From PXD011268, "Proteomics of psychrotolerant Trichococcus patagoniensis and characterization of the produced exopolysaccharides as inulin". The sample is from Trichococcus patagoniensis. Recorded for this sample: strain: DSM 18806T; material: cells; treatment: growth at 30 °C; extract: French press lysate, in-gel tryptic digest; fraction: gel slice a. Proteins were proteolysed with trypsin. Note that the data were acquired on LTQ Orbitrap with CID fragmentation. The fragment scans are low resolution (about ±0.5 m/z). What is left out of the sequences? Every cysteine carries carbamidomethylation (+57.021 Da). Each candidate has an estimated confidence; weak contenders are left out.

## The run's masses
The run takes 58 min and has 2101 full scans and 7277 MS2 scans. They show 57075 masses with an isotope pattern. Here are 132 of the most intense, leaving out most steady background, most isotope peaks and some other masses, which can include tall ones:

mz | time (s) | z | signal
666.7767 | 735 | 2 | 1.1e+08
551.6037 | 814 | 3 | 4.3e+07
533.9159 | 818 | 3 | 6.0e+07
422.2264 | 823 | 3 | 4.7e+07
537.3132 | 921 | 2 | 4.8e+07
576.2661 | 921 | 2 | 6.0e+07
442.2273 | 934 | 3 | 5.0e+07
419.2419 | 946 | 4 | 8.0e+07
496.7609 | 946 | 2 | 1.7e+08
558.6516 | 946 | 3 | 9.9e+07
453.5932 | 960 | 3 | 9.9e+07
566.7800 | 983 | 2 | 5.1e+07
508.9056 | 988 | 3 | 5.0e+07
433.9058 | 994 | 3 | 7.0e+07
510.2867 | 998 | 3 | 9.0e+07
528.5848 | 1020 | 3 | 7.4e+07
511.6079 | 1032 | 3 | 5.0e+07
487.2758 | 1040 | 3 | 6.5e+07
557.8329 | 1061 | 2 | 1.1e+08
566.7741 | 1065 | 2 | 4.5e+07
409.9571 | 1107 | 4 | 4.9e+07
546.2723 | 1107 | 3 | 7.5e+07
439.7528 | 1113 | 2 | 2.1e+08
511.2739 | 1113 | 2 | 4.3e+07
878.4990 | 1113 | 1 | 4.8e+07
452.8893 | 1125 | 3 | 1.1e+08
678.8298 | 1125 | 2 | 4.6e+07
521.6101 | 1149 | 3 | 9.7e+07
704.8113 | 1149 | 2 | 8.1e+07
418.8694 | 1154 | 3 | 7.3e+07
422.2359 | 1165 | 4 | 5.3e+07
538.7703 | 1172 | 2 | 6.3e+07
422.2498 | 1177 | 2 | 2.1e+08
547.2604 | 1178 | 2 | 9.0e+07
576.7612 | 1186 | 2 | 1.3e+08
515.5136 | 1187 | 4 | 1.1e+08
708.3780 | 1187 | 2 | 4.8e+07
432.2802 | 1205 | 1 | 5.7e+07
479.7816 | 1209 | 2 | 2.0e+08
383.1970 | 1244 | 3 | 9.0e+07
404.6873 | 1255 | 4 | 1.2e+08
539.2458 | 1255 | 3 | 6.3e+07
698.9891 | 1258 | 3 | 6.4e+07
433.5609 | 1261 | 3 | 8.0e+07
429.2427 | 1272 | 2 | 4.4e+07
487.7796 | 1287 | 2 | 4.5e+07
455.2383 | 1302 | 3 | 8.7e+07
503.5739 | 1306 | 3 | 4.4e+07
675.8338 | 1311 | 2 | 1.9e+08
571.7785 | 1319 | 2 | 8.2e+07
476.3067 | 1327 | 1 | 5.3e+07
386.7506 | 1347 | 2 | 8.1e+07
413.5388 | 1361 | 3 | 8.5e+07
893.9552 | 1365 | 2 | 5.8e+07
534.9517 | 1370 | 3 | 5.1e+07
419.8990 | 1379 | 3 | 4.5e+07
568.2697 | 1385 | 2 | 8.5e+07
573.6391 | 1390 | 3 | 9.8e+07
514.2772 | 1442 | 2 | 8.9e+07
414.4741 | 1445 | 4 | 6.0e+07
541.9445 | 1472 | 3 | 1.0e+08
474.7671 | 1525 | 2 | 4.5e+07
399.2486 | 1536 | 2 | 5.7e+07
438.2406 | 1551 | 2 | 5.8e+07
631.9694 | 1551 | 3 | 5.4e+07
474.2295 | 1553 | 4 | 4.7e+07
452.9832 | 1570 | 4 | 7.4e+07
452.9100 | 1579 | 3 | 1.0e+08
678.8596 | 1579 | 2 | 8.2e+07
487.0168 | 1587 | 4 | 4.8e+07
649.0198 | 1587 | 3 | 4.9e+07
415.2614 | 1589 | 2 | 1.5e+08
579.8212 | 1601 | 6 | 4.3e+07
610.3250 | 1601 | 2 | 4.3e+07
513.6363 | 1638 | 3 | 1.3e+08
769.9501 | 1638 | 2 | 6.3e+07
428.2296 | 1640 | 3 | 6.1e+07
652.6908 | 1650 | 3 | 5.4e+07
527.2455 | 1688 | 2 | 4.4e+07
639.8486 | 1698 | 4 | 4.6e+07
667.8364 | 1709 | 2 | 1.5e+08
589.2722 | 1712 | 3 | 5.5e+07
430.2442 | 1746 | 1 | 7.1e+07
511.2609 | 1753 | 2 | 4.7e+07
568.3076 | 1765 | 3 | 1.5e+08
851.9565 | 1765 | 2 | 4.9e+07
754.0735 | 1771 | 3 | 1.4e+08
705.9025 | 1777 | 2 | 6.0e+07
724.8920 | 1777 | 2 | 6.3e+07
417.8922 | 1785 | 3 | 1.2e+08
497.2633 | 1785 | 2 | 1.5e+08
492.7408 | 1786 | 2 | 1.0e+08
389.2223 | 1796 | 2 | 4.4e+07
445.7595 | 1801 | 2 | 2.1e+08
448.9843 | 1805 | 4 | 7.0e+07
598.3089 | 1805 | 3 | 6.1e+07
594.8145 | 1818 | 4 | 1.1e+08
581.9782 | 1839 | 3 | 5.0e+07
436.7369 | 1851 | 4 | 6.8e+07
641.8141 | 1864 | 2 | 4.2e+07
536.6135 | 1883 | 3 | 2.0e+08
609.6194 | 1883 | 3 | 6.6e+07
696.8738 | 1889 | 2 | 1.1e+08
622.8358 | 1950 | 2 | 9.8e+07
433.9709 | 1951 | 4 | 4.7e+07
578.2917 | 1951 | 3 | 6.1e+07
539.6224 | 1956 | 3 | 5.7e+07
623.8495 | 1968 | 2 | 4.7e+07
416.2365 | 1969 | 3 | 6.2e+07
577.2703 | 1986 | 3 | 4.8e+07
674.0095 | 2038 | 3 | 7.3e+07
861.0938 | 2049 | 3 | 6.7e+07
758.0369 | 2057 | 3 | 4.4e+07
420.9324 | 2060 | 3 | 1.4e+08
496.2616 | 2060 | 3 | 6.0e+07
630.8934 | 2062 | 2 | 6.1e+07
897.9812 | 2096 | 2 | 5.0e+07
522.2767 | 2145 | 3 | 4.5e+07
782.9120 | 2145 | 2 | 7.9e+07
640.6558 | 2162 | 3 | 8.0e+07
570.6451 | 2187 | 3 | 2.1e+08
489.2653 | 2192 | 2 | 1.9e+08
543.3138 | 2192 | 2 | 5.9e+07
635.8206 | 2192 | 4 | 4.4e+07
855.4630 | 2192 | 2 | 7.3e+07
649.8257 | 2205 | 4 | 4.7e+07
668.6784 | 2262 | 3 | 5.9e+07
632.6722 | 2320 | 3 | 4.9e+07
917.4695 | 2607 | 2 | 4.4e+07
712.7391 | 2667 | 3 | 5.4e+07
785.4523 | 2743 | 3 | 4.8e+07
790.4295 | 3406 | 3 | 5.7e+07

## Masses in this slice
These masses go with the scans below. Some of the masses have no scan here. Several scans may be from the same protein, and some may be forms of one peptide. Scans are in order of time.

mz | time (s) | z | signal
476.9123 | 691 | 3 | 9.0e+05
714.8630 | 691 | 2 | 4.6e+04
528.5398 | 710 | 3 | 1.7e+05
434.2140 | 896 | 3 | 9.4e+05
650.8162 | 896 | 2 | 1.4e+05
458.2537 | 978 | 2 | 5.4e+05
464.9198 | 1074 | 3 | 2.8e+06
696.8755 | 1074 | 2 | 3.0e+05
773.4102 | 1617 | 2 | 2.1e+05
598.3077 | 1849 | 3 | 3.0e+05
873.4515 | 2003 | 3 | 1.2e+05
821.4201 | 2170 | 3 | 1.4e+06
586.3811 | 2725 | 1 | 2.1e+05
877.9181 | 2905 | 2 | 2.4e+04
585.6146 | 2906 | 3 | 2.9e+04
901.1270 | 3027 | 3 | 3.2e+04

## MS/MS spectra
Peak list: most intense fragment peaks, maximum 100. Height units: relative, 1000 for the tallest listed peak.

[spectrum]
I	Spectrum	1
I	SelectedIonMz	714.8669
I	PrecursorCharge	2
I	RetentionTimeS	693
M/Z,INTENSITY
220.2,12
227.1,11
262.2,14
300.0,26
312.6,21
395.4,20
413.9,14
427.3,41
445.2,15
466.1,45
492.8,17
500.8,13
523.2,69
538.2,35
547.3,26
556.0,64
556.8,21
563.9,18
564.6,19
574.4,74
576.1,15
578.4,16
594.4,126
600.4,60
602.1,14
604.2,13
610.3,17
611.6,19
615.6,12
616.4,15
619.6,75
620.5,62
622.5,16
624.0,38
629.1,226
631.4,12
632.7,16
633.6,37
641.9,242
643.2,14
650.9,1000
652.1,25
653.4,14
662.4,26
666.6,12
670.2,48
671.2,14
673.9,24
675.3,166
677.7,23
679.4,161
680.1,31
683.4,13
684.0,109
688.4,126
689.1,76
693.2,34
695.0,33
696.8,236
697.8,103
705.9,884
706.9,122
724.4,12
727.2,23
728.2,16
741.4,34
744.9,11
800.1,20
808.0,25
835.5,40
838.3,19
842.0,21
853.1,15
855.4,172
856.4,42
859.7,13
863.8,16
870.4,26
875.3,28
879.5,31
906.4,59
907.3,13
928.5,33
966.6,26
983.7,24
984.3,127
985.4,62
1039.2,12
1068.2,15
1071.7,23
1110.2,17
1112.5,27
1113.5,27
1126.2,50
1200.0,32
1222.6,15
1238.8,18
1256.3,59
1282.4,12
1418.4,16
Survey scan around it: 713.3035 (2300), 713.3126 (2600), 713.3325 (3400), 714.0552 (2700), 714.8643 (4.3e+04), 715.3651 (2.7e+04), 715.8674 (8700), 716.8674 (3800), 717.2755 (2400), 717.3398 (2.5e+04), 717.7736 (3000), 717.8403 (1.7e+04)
Call: ATGSKENFAGYRK (confident, 99%)
Protein: DNA topoisomerase 1 (topA, A0A2T5IKX9)
Fragment assignments: y3 at 466.1, y4 at 523.2, y5 at 594.4, y6 at 741.4, y7 at 855.4, y8 at 984.3, y9 at 1112.5, y10^2+ at 600.4, y11^2+ at 629.1, y12^2+ at 679.4, b6 at 574.4, b7 at 688.4, b8 at 835.5, b9 at 906.4, b12^2+ at 641.9, b5-18 at 427.3, precursor-18^2+ at 705.9, y7 isotope at 856.4, b9 isotope at 907.3, y8 isotope at 985.4

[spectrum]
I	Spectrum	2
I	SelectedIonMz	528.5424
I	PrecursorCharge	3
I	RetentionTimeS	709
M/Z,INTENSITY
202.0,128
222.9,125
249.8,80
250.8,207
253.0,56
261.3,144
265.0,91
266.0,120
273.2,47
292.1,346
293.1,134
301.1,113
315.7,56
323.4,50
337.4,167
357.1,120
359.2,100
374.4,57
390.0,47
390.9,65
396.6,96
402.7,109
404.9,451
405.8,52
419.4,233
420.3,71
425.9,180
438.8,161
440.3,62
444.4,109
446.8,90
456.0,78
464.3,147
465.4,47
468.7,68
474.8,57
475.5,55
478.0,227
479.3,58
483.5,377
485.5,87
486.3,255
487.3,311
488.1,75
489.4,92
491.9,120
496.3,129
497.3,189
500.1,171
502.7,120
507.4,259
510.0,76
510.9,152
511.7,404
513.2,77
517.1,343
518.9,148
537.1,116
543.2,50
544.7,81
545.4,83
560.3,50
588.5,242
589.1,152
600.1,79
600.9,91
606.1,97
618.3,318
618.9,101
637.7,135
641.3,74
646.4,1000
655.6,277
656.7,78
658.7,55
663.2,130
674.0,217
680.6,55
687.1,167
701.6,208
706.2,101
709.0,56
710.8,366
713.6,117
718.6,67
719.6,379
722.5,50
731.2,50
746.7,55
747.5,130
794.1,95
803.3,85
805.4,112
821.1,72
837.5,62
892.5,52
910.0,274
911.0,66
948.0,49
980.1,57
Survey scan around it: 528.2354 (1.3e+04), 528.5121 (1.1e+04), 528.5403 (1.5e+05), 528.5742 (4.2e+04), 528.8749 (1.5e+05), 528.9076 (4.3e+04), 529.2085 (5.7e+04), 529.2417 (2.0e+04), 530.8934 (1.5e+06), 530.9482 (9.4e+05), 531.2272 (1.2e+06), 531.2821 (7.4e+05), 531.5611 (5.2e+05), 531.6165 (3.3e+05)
Call: CSHCEYEEDVQK (confident, 99%)
Protein: DNA topoisomerase 1 (topA, A0A2T5IKX9)
Fragment assignments: y5 at 618.3, b5 at 674.0, b5^2+ at 337.4, b7^2+ at 483.5, b11^2+ at 719.6, y3-17 or a3 at 357.1

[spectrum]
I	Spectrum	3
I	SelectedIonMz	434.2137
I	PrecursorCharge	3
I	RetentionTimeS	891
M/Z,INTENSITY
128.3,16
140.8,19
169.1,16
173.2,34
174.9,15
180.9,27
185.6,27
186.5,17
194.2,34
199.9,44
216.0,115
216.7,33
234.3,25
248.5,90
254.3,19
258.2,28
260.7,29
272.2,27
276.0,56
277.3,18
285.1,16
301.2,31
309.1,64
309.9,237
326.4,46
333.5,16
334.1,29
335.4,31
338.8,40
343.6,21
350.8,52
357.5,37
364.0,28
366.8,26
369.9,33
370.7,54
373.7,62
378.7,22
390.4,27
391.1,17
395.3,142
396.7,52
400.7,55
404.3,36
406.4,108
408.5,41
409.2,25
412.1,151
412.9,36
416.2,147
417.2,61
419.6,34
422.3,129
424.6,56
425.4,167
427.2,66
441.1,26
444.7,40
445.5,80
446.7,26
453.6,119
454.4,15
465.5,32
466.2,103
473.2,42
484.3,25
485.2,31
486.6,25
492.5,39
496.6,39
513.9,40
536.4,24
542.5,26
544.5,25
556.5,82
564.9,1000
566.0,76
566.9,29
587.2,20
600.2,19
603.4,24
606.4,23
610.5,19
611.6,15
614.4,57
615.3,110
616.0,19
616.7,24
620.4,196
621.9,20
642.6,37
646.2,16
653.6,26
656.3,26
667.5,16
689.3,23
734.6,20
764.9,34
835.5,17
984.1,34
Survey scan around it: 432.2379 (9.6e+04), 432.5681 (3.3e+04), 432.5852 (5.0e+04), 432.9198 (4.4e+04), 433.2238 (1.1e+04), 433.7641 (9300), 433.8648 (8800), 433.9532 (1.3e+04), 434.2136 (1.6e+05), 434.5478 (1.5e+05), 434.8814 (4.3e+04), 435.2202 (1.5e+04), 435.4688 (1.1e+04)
Relative to scan 1, this peptide measures about 128.10 Da lighter. The peaks in common include scan 1's b8. Moved by the same mass, divided by the ion's charge: scan 1's y4 to 395.3 (y3 here), y5 to 466.2 (y4 here), y11^2+ to 564.9 (y10^2+ here), y12^2+ to 615.3 (y11^2+ here).
Call: ATGSKENFAGYR (confident, 99%)
Protein: DNA topoisomerase 1 (topA, A0A2T5IKX9)
Fragment assignments: y3 at 395.3, y4 at 466.2, y10^2+ at 564.9, y11^2+ at 615.3, b2 at 173.2, b8 at 835.5, b9^2+ at 453.6, b5 or b9-17^2+ at 445.5

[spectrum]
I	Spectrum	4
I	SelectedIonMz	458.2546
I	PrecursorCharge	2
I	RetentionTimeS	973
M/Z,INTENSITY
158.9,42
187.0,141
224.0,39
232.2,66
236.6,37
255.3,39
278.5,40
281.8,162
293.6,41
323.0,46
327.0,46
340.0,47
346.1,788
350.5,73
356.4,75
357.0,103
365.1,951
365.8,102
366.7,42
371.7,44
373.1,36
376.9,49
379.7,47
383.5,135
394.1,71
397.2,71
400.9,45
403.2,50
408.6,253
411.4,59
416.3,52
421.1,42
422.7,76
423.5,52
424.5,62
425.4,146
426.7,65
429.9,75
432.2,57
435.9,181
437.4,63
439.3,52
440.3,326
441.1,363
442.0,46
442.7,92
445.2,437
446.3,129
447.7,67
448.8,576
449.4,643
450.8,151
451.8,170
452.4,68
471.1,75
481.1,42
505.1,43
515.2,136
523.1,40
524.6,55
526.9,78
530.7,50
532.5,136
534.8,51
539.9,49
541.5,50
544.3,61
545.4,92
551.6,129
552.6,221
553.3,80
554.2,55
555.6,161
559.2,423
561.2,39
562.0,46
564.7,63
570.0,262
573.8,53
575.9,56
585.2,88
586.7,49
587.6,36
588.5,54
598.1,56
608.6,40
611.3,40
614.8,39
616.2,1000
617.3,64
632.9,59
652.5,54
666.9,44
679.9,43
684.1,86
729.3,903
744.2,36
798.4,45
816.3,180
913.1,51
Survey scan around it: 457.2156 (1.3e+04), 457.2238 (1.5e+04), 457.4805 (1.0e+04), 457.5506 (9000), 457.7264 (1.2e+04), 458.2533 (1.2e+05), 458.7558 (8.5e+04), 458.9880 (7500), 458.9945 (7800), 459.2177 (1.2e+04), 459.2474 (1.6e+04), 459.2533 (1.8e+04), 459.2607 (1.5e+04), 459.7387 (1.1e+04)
Call: VSLGNVNGR (confident, 99%)
Protein: DNA mismatch repair protein MutS (mutS, A0A2T5ILG9)
Fragment assignments: y2 at 232.2, y3 at 346.1, y4 at 445.2, y5 at 559.2, y6 at 616.2, y7 at 729.3, y7^2+ at 365.1, y8 at 816.3, y8^2+ at 408.6, b2 at 187.0, b4 at 357.0, y8-18 at 798.4, b6-17 at 553.3, precursor-18^2+ at 449.4, y4 isotope at 446.3, y6 isotope at 617.3

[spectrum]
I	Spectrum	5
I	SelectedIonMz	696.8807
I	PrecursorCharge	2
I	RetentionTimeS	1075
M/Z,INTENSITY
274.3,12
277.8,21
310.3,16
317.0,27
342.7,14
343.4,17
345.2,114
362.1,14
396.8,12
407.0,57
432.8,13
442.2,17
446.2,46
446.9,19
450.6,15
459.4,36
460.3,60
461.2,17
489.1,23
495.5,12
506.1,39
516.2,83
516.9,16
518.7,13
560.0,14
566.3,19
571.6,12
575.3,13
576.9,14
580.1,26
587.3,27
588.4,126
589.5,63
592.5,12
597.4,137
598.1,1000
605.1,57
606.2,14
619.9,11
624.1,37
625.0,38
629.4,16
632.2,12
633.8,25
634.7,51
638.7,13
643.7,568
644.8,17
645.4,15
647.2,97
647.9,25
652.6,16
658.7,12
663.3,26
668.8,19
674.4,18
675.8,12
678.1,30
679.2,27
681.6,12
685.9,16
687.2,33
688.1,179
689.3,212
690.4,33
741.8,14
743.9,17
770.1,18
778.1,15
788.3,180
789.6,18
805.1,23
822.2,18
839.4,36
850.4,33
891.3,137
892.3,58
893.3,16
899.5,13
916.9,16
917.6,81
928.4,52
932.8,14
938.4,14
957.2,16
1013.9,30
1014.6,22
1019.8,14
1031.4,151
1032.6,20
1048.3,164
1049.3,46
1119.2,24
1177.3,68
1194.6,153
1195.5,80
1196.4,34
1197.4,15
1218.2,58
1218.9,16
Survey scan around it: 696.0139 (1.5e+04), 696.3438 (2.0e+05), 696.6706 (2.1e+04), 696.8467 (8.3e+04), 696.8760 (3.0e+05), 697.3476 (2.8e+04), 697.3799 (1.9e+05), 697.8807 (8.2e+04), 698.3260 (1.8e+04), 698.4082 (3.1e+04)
Call: VVYNEVTKDAVR (confident, 99%)
Protein: DNA topoisomerase 1 (topA, A0A2T5IKX9)
Fragment assignments: y3 at 345.2, y4 at 460.3, y5 at 588.4, y6 at 689.3, y7 at 788.3, y8 at 917.6, y9^2+ at 516.2, y10 at 1194.6, y10^2+ at 598.1, y11^2+ at 647.2, b5 at 605.1, b7 at 805.1, b9 at 1048.3, y9-17 at 1014.6, b5-18 at 587.3, b6-17 at 687.2, y9 or b9-17 at 1031.4, precursor-18^2+ at 688.1, y4 isotope at 461.2, y5 isotope at 589.5, b5 isotope at 606.2, y6 isotope at 690.4, b9 isotope at 1049.3, y10 isotope at 1195.5

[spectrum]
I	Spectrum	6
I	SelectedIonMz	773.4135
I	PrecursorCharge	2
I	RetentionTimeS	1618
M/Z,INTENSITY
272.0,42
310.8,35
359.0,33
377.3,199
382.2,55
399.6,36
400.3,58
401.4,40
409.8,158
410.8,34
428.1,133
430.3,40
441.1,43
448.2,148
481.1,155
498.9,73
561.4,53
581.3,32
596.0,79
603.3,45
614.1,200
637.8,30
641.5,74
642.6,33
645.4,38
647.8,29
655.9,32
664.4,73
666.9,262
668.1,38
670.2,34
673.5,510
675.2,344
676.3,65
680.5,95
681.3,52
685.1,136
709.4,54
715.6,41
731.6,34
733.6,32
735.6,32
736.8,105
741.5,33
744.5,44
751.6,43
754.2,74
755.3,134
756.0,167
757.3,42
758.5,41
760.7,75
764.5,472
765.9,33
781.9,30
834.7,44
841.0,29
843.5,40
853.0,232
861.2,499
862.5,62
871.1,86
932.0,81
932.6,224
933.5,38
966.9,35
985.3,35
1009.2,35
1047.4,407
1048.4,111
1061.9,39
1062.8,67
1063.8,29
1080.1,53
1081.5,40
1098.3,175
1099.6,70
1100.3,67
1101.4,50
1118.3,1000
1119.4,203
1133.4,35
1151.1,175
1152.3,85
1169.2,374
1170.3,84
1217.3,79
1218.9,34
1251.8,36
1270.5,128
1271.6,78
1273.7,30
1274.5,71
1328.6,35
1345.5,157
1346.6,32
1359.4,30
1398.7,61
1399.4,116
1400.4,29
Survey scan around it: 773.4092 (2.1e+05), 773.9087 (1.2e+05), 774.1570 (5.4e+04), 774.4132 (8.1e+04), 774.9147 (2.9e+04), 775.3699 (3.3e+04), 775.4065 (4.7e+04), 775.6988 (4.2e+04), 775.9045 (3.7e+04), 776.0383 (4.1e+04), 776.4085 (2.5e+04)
Call: TVAGVADASVNLATEK (confident, 99%)
Protein: Copper-exporting P-type ATPase (C8U37_1256, A0A2T5IAT8)
Fragment assignments: y3 at 377.3, y4 at 448.2, y6 at 675.2, y8 at 861.2, y10 at 1047.4, y11 at 1118.3, y12 at 1217.3, y13 at 1274.5, y14 at 1345.5, y14^2+ at 673.5, b3 at 272.0, b5 at 428.1, b7 at 614.1, b8 at 685.1, b10 at 871.1, b11 at 985.3, b12 at 1098.3, b13 at 1169.2, b14 at 1270.5, b15 at 1399.4, y3-18 at 359.0, y7-17 at 757.3, y11-18 at 1100.3, b6-18 at 481.1, b7-18 at 596.0, b8-18 at 666.9, b9-18 at 754.2, b12-17 at 1081.5, precursor-18^2+ at 764.5, b8-18 isotope at 668.1, y6 isotope at 676.3, y10 isotope at 1048.4, y11 isotope at 1119.4, b13 isotope at 1170.3, b14 isotope at 1271.6, y14 isotope at 1346.6, b15 isotope at 1400.4

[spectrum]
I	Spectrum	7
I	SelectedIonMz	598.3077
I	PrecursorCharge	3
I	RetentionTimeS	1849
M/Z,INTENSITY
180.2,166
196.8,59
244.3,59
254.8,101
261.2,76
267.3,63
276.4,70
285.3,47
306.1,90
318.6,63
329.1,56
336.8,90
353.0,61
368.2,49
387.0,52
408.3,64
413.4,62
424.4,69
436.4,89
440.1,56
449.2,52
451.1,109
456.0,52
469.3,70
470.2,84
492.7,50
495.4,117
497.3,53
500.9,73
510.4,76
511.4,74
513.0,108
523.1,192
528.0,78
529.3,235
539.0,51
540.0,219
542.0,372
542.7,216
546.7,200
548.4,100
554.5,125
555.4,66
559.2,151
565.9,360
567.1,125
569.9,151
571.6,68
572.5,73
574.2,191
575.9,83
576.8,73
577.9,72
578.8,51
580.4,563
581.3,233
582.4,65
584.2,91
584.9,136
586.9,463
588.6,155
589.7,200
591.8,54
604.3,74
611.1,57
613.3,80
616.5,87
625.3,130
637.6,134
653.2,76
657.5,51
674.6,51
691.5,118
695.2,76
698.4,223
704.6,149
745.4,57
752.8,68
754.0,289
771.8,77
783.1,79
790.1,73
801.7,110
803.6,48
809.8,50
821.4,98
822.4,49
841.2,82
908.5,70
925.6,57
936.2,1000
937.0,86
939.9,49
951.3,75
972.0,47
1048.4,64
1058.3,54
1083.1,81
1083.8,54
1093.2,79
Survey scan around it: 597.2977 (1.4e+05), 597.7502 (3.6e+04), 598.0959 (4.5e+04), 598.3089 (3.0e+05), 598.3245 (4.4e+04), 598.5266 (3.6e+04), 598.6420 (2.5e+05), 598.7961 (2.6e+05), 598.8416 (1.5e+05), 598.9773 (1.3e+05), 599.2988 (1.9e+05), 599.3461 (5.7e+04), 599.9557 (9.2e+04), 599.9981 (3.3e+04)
Call: not identified

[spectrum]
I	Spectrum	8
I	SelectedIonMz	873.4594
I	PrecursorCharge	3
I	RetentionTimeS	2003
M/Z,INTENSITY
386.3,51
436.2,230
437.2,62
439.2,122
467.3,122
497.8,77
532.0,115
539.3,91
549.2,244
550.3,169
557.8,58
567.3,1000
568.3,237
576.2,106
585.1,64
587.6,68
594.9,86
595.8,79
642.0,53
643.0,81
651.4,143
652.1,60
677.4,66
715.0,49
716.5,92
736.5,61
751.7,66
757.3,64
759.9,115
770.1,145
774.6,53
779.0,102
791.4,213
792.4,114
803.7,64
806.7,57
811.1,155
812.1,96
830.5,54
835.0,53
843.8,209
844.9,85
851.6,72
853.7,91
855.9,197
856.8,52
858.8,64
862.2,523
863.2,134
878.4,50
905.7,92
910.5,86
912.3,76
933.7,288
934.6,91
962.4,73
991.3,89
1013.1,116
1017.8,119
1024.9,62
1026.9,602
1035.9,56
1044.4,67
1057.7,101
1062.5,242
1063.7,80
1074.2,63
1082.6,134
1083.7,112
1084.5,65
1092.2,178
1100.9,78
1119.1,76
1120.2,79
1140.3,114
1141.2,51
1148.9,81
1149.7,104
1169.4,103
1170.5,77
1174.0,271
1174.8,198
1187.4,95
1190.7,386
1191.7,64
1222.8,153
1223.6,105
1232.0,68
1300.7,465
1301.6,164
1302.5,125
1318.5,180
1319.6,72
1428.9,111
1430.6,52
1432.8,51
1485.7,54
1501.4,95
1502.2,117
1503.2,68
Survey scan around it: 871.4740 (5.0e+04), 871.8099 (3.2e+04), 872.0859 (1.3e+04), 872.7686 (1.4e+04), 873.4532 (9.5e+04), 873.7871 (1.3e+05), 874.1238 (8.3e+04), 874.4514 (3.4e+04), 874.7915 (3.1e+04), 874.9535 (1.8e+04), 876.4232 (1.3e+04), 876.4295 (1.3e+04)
Call: RNPAQPFTTSSLQQEAANKLNFR (confident, 99%)
Protein: DNA topoisomerase 1 (topA, A0A2T5IKX9)
Fragment assignments: y3 at 436.2, y4 at 549.2, y5 at 677.4, y6 at 791.4, y7 at 862.2, y8 at 933.7, y8^2+ at 467.3, y9 at 1062.5, y10 at 1190.7, y11 at 1318.5, y12^2+ at 716.5, y13^2+ at 759.9, y18^2+ at 1026.9, b4 at 439.2, b5 at 567.3, b8 at 912.3, b11 at 1187.4, b12 at 1300.7, b13 at 1428.9, b13^2+ at 715.0, b14^2+ at 779.0, b15^2+ at 843.8, b20^2+ at 1092.2, b21^2+ at 1148.9, y9-18 at 1044.4, a5 at 539.3, b22^2+ or y22-18^2+ at 1222.8, y3 isotope at 437.2, b5 isotope at 568.3, y6 isotope at 792.4, y7 isotope at 863.2, y8 isotope at 934.6, y9 isotope at 1063.7, y10 isotope at 1191.7, b12 isotope at 1301.6, y11 isotope at 1319.6

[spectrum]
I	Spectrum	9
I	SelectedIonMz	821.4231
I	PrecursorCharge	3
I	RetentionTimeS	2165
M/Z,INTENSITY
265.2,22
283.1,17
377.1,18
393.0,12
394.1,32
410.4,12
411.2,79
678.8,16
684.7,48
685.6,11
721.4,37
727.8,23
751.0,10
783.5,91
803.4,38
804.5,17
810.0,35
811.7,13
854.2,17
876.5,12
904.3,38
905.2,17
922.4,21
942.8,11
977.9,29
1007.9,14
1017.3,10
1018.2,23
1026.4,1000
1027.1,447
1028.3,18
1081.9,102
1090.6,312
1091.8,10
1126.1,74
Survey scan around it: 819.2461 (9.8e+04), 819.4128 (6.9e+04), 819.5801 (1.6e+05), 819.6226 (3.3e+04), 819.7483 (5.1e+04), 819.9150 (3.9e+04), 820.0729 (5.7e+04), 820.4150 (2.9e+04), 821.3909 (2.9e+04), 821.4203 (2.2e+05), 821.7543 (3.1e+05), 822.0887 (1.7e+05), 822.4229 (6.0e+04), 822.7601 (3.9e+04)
Call: NPAQPFTTSSLQQEAANKLNFR (fairly confident, 90%)
Protein: DNA topoisomerase 1 (topA, A0A2T5IKX9)
Fragment assignments: y14^2+ at 803.4, y16^2+ at 904.3, y17^2+ at 977.9, y18^2+ at 1026.4, y18^3+ at 684.7, y19^2+ at 1090.6, y19^3+ at 727.8, y20^2+ at 1126.1, y21^3+ at 783.5, b4 at 411.2, b3-18 at 265.2, b4-17 at 394.1, y19-18^2+ or y19-17^2+ at 1081.9

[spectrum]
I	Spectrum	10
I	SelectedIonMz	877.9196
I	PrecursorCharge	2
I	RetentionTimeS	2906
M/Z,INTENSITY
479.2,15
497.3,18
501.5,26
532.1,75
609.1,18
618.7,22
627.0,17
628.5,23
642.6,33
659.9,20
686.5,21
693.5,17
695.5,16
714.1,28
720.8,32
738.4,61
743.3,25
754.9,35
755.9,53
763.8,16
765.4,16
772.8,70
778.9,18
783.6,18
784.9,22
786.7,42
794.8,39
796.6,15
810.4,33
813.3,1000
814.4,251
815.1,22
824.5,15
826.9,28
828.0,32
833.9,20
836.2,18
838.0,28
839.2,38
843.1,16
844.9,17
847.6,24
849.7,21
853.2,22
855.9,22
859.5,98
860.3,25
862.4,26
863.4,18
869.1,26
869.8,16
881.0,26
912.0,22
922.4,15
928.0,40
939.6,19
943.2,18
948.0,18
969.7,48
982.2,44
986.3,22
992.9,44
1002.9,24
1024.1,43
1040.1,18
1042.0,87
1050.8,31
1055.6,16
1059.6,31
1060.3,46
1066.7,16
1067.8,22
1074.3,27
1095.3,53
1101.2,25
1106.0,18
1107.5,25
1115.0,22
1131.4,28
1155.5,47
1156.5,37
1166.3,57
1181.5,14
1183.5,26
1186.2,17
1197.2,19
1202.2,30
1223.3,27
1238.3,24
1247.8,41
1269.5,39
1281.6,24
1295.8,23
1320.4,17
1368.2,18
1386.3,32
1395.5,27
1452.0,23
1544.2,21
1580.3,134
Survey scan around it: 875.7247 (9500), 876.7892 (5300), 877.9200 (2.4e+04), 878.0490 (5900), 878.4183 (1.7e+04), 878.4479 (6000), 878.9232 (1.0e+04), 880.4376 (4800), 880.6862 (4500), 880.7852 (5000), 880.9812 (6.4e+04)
Call: MDINDALTSVYDLER (fairly confident, 90%)
Protein: DNA mismatch repair protein MutS (mutS, A0A2T5ILG9)
Fragment assignments: y4 at 532.1, y8 at 982.2, y9 at 1095.3, y10 at 1166.3, y11 at 1281.6, y12 at 1395.5, b10 at 1060.3, b11 at 1223.3, b14 at 1580.3

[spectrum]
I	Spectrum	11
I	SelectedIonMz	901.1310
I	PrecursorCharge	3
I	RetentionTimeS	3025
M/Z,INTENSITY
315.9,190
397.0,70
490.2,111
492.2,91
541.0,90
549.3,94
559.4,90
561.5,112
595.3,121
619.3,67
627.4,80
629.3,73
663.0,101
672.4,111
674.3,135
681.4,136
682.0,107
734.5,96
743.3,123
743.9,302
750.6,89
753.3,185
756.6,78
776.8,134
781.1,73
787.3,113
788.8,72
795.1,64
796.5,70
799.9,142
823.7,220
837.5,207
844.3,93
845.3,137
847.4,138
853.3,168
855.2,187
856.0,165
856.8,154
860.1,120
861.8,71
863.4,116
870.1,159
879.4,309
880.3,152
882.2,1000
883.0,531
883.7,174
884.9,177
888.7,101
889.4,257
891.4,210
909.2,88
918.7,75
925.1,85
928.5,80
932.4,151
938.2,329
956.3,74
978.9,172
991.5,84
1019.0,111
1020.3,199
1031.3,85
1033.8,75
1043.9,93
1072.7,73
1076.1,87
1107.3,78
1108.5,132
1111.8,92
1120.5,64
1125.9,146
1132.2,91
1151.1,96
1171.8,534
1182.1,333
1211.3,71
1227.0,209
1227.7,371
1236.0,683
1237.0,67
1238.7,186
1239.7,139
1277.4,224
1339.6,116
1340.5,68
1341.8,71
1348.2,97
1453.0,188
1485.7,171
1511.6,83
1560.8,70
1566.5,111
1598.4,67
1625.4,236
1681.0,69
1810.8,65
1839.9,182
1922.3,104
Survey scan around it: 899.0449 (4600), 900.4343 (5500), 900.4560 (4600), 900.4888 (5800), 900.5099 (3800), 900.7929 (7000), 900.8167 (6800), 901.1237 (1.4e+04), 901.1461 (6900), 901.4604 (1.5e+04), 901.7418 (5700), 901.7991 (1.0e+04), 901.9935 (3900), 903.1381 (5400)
Call: TKEEADAVFEKITSNVFEISDVTK as its M+1 isotope (confident, 99%)
Protein: DNA topoisomerase 1 (topA, A0A2T5IKX9)
Fragment assignments: y5 at 549.3, y8 at 938.2, y11 at 1238.7, y12 at 1339.6, y13 at 1453.0, y17^2+ at 978.9, y20^2+ at 1107.3, y21^2+ at 1171.8, y22^2+ at 1236.0, b5 at 559.4, b6 at 674.3, b8 at 844.3, b9 at 991.5, b10 at 1120.5, b12^2+ at 681.4, b16^2+ at 882.2, b18^2+ at 1020.3, b12-18^2+ at 672.4, y11 isotope at 1239.7, y12 isotope at 1340.5

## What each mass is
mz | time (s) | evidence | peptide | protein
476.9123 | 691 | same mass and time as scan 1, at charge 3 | ATGSKENFAGYRK | topA
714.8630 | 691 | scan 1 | ATGSKENFAGYRK | topA
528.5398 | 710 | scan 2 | CSHCEYEEDVQK | topA
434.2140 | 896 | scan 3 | ATGSKENFAGYR | topA
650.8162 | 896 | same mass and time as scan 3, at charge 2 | ATGSKENFAGYR | topA
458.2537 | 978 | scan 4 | VSLGNVNGR | mutS
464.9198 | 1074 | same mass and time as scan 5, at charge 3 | VVYNEVTKDAVR | topA
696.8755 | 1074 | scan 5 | VVYNEVTKDAVR | topA
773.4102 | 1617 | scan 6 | TVAGVADASVNLATEK | Copper-exporting P-type ATPase (A0A2T5IAT8)
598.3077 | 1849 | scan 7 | unknown | -
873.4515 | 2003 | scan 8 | RNPAQPFTTSSLQQEAANKLNFR | topA
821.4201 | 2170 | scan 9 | NPAQPFTTSSLQQEAANKLNFR | topA
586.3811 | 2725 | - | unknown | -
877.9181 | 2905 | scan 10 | MDINDALTSVYDLER | mutS
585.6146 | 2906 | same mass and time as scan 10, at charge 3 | MDINDALTSVYDLER | mutS
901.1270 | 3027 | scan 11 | TKEEADAVFEKITSNVFEISDVTK as its M+1 isotope | topA

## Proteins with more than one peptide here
- Scans 1, 2, 3, 5, 8, 9 and 11: 7 peptides of DNA topoisomerase 1 (topA, A0A2T5IKX9). These scans cover residues 109-120, 221-244, 249-271, 405-417 and 678-689 of its 689 residues.
- Scans 4 and 10: 2 peptides of DNA mismatch repair protein MutS (mutS, A0A2T5ILG9). These scans cover residues 329-343 and 348-356 of its 863 residues.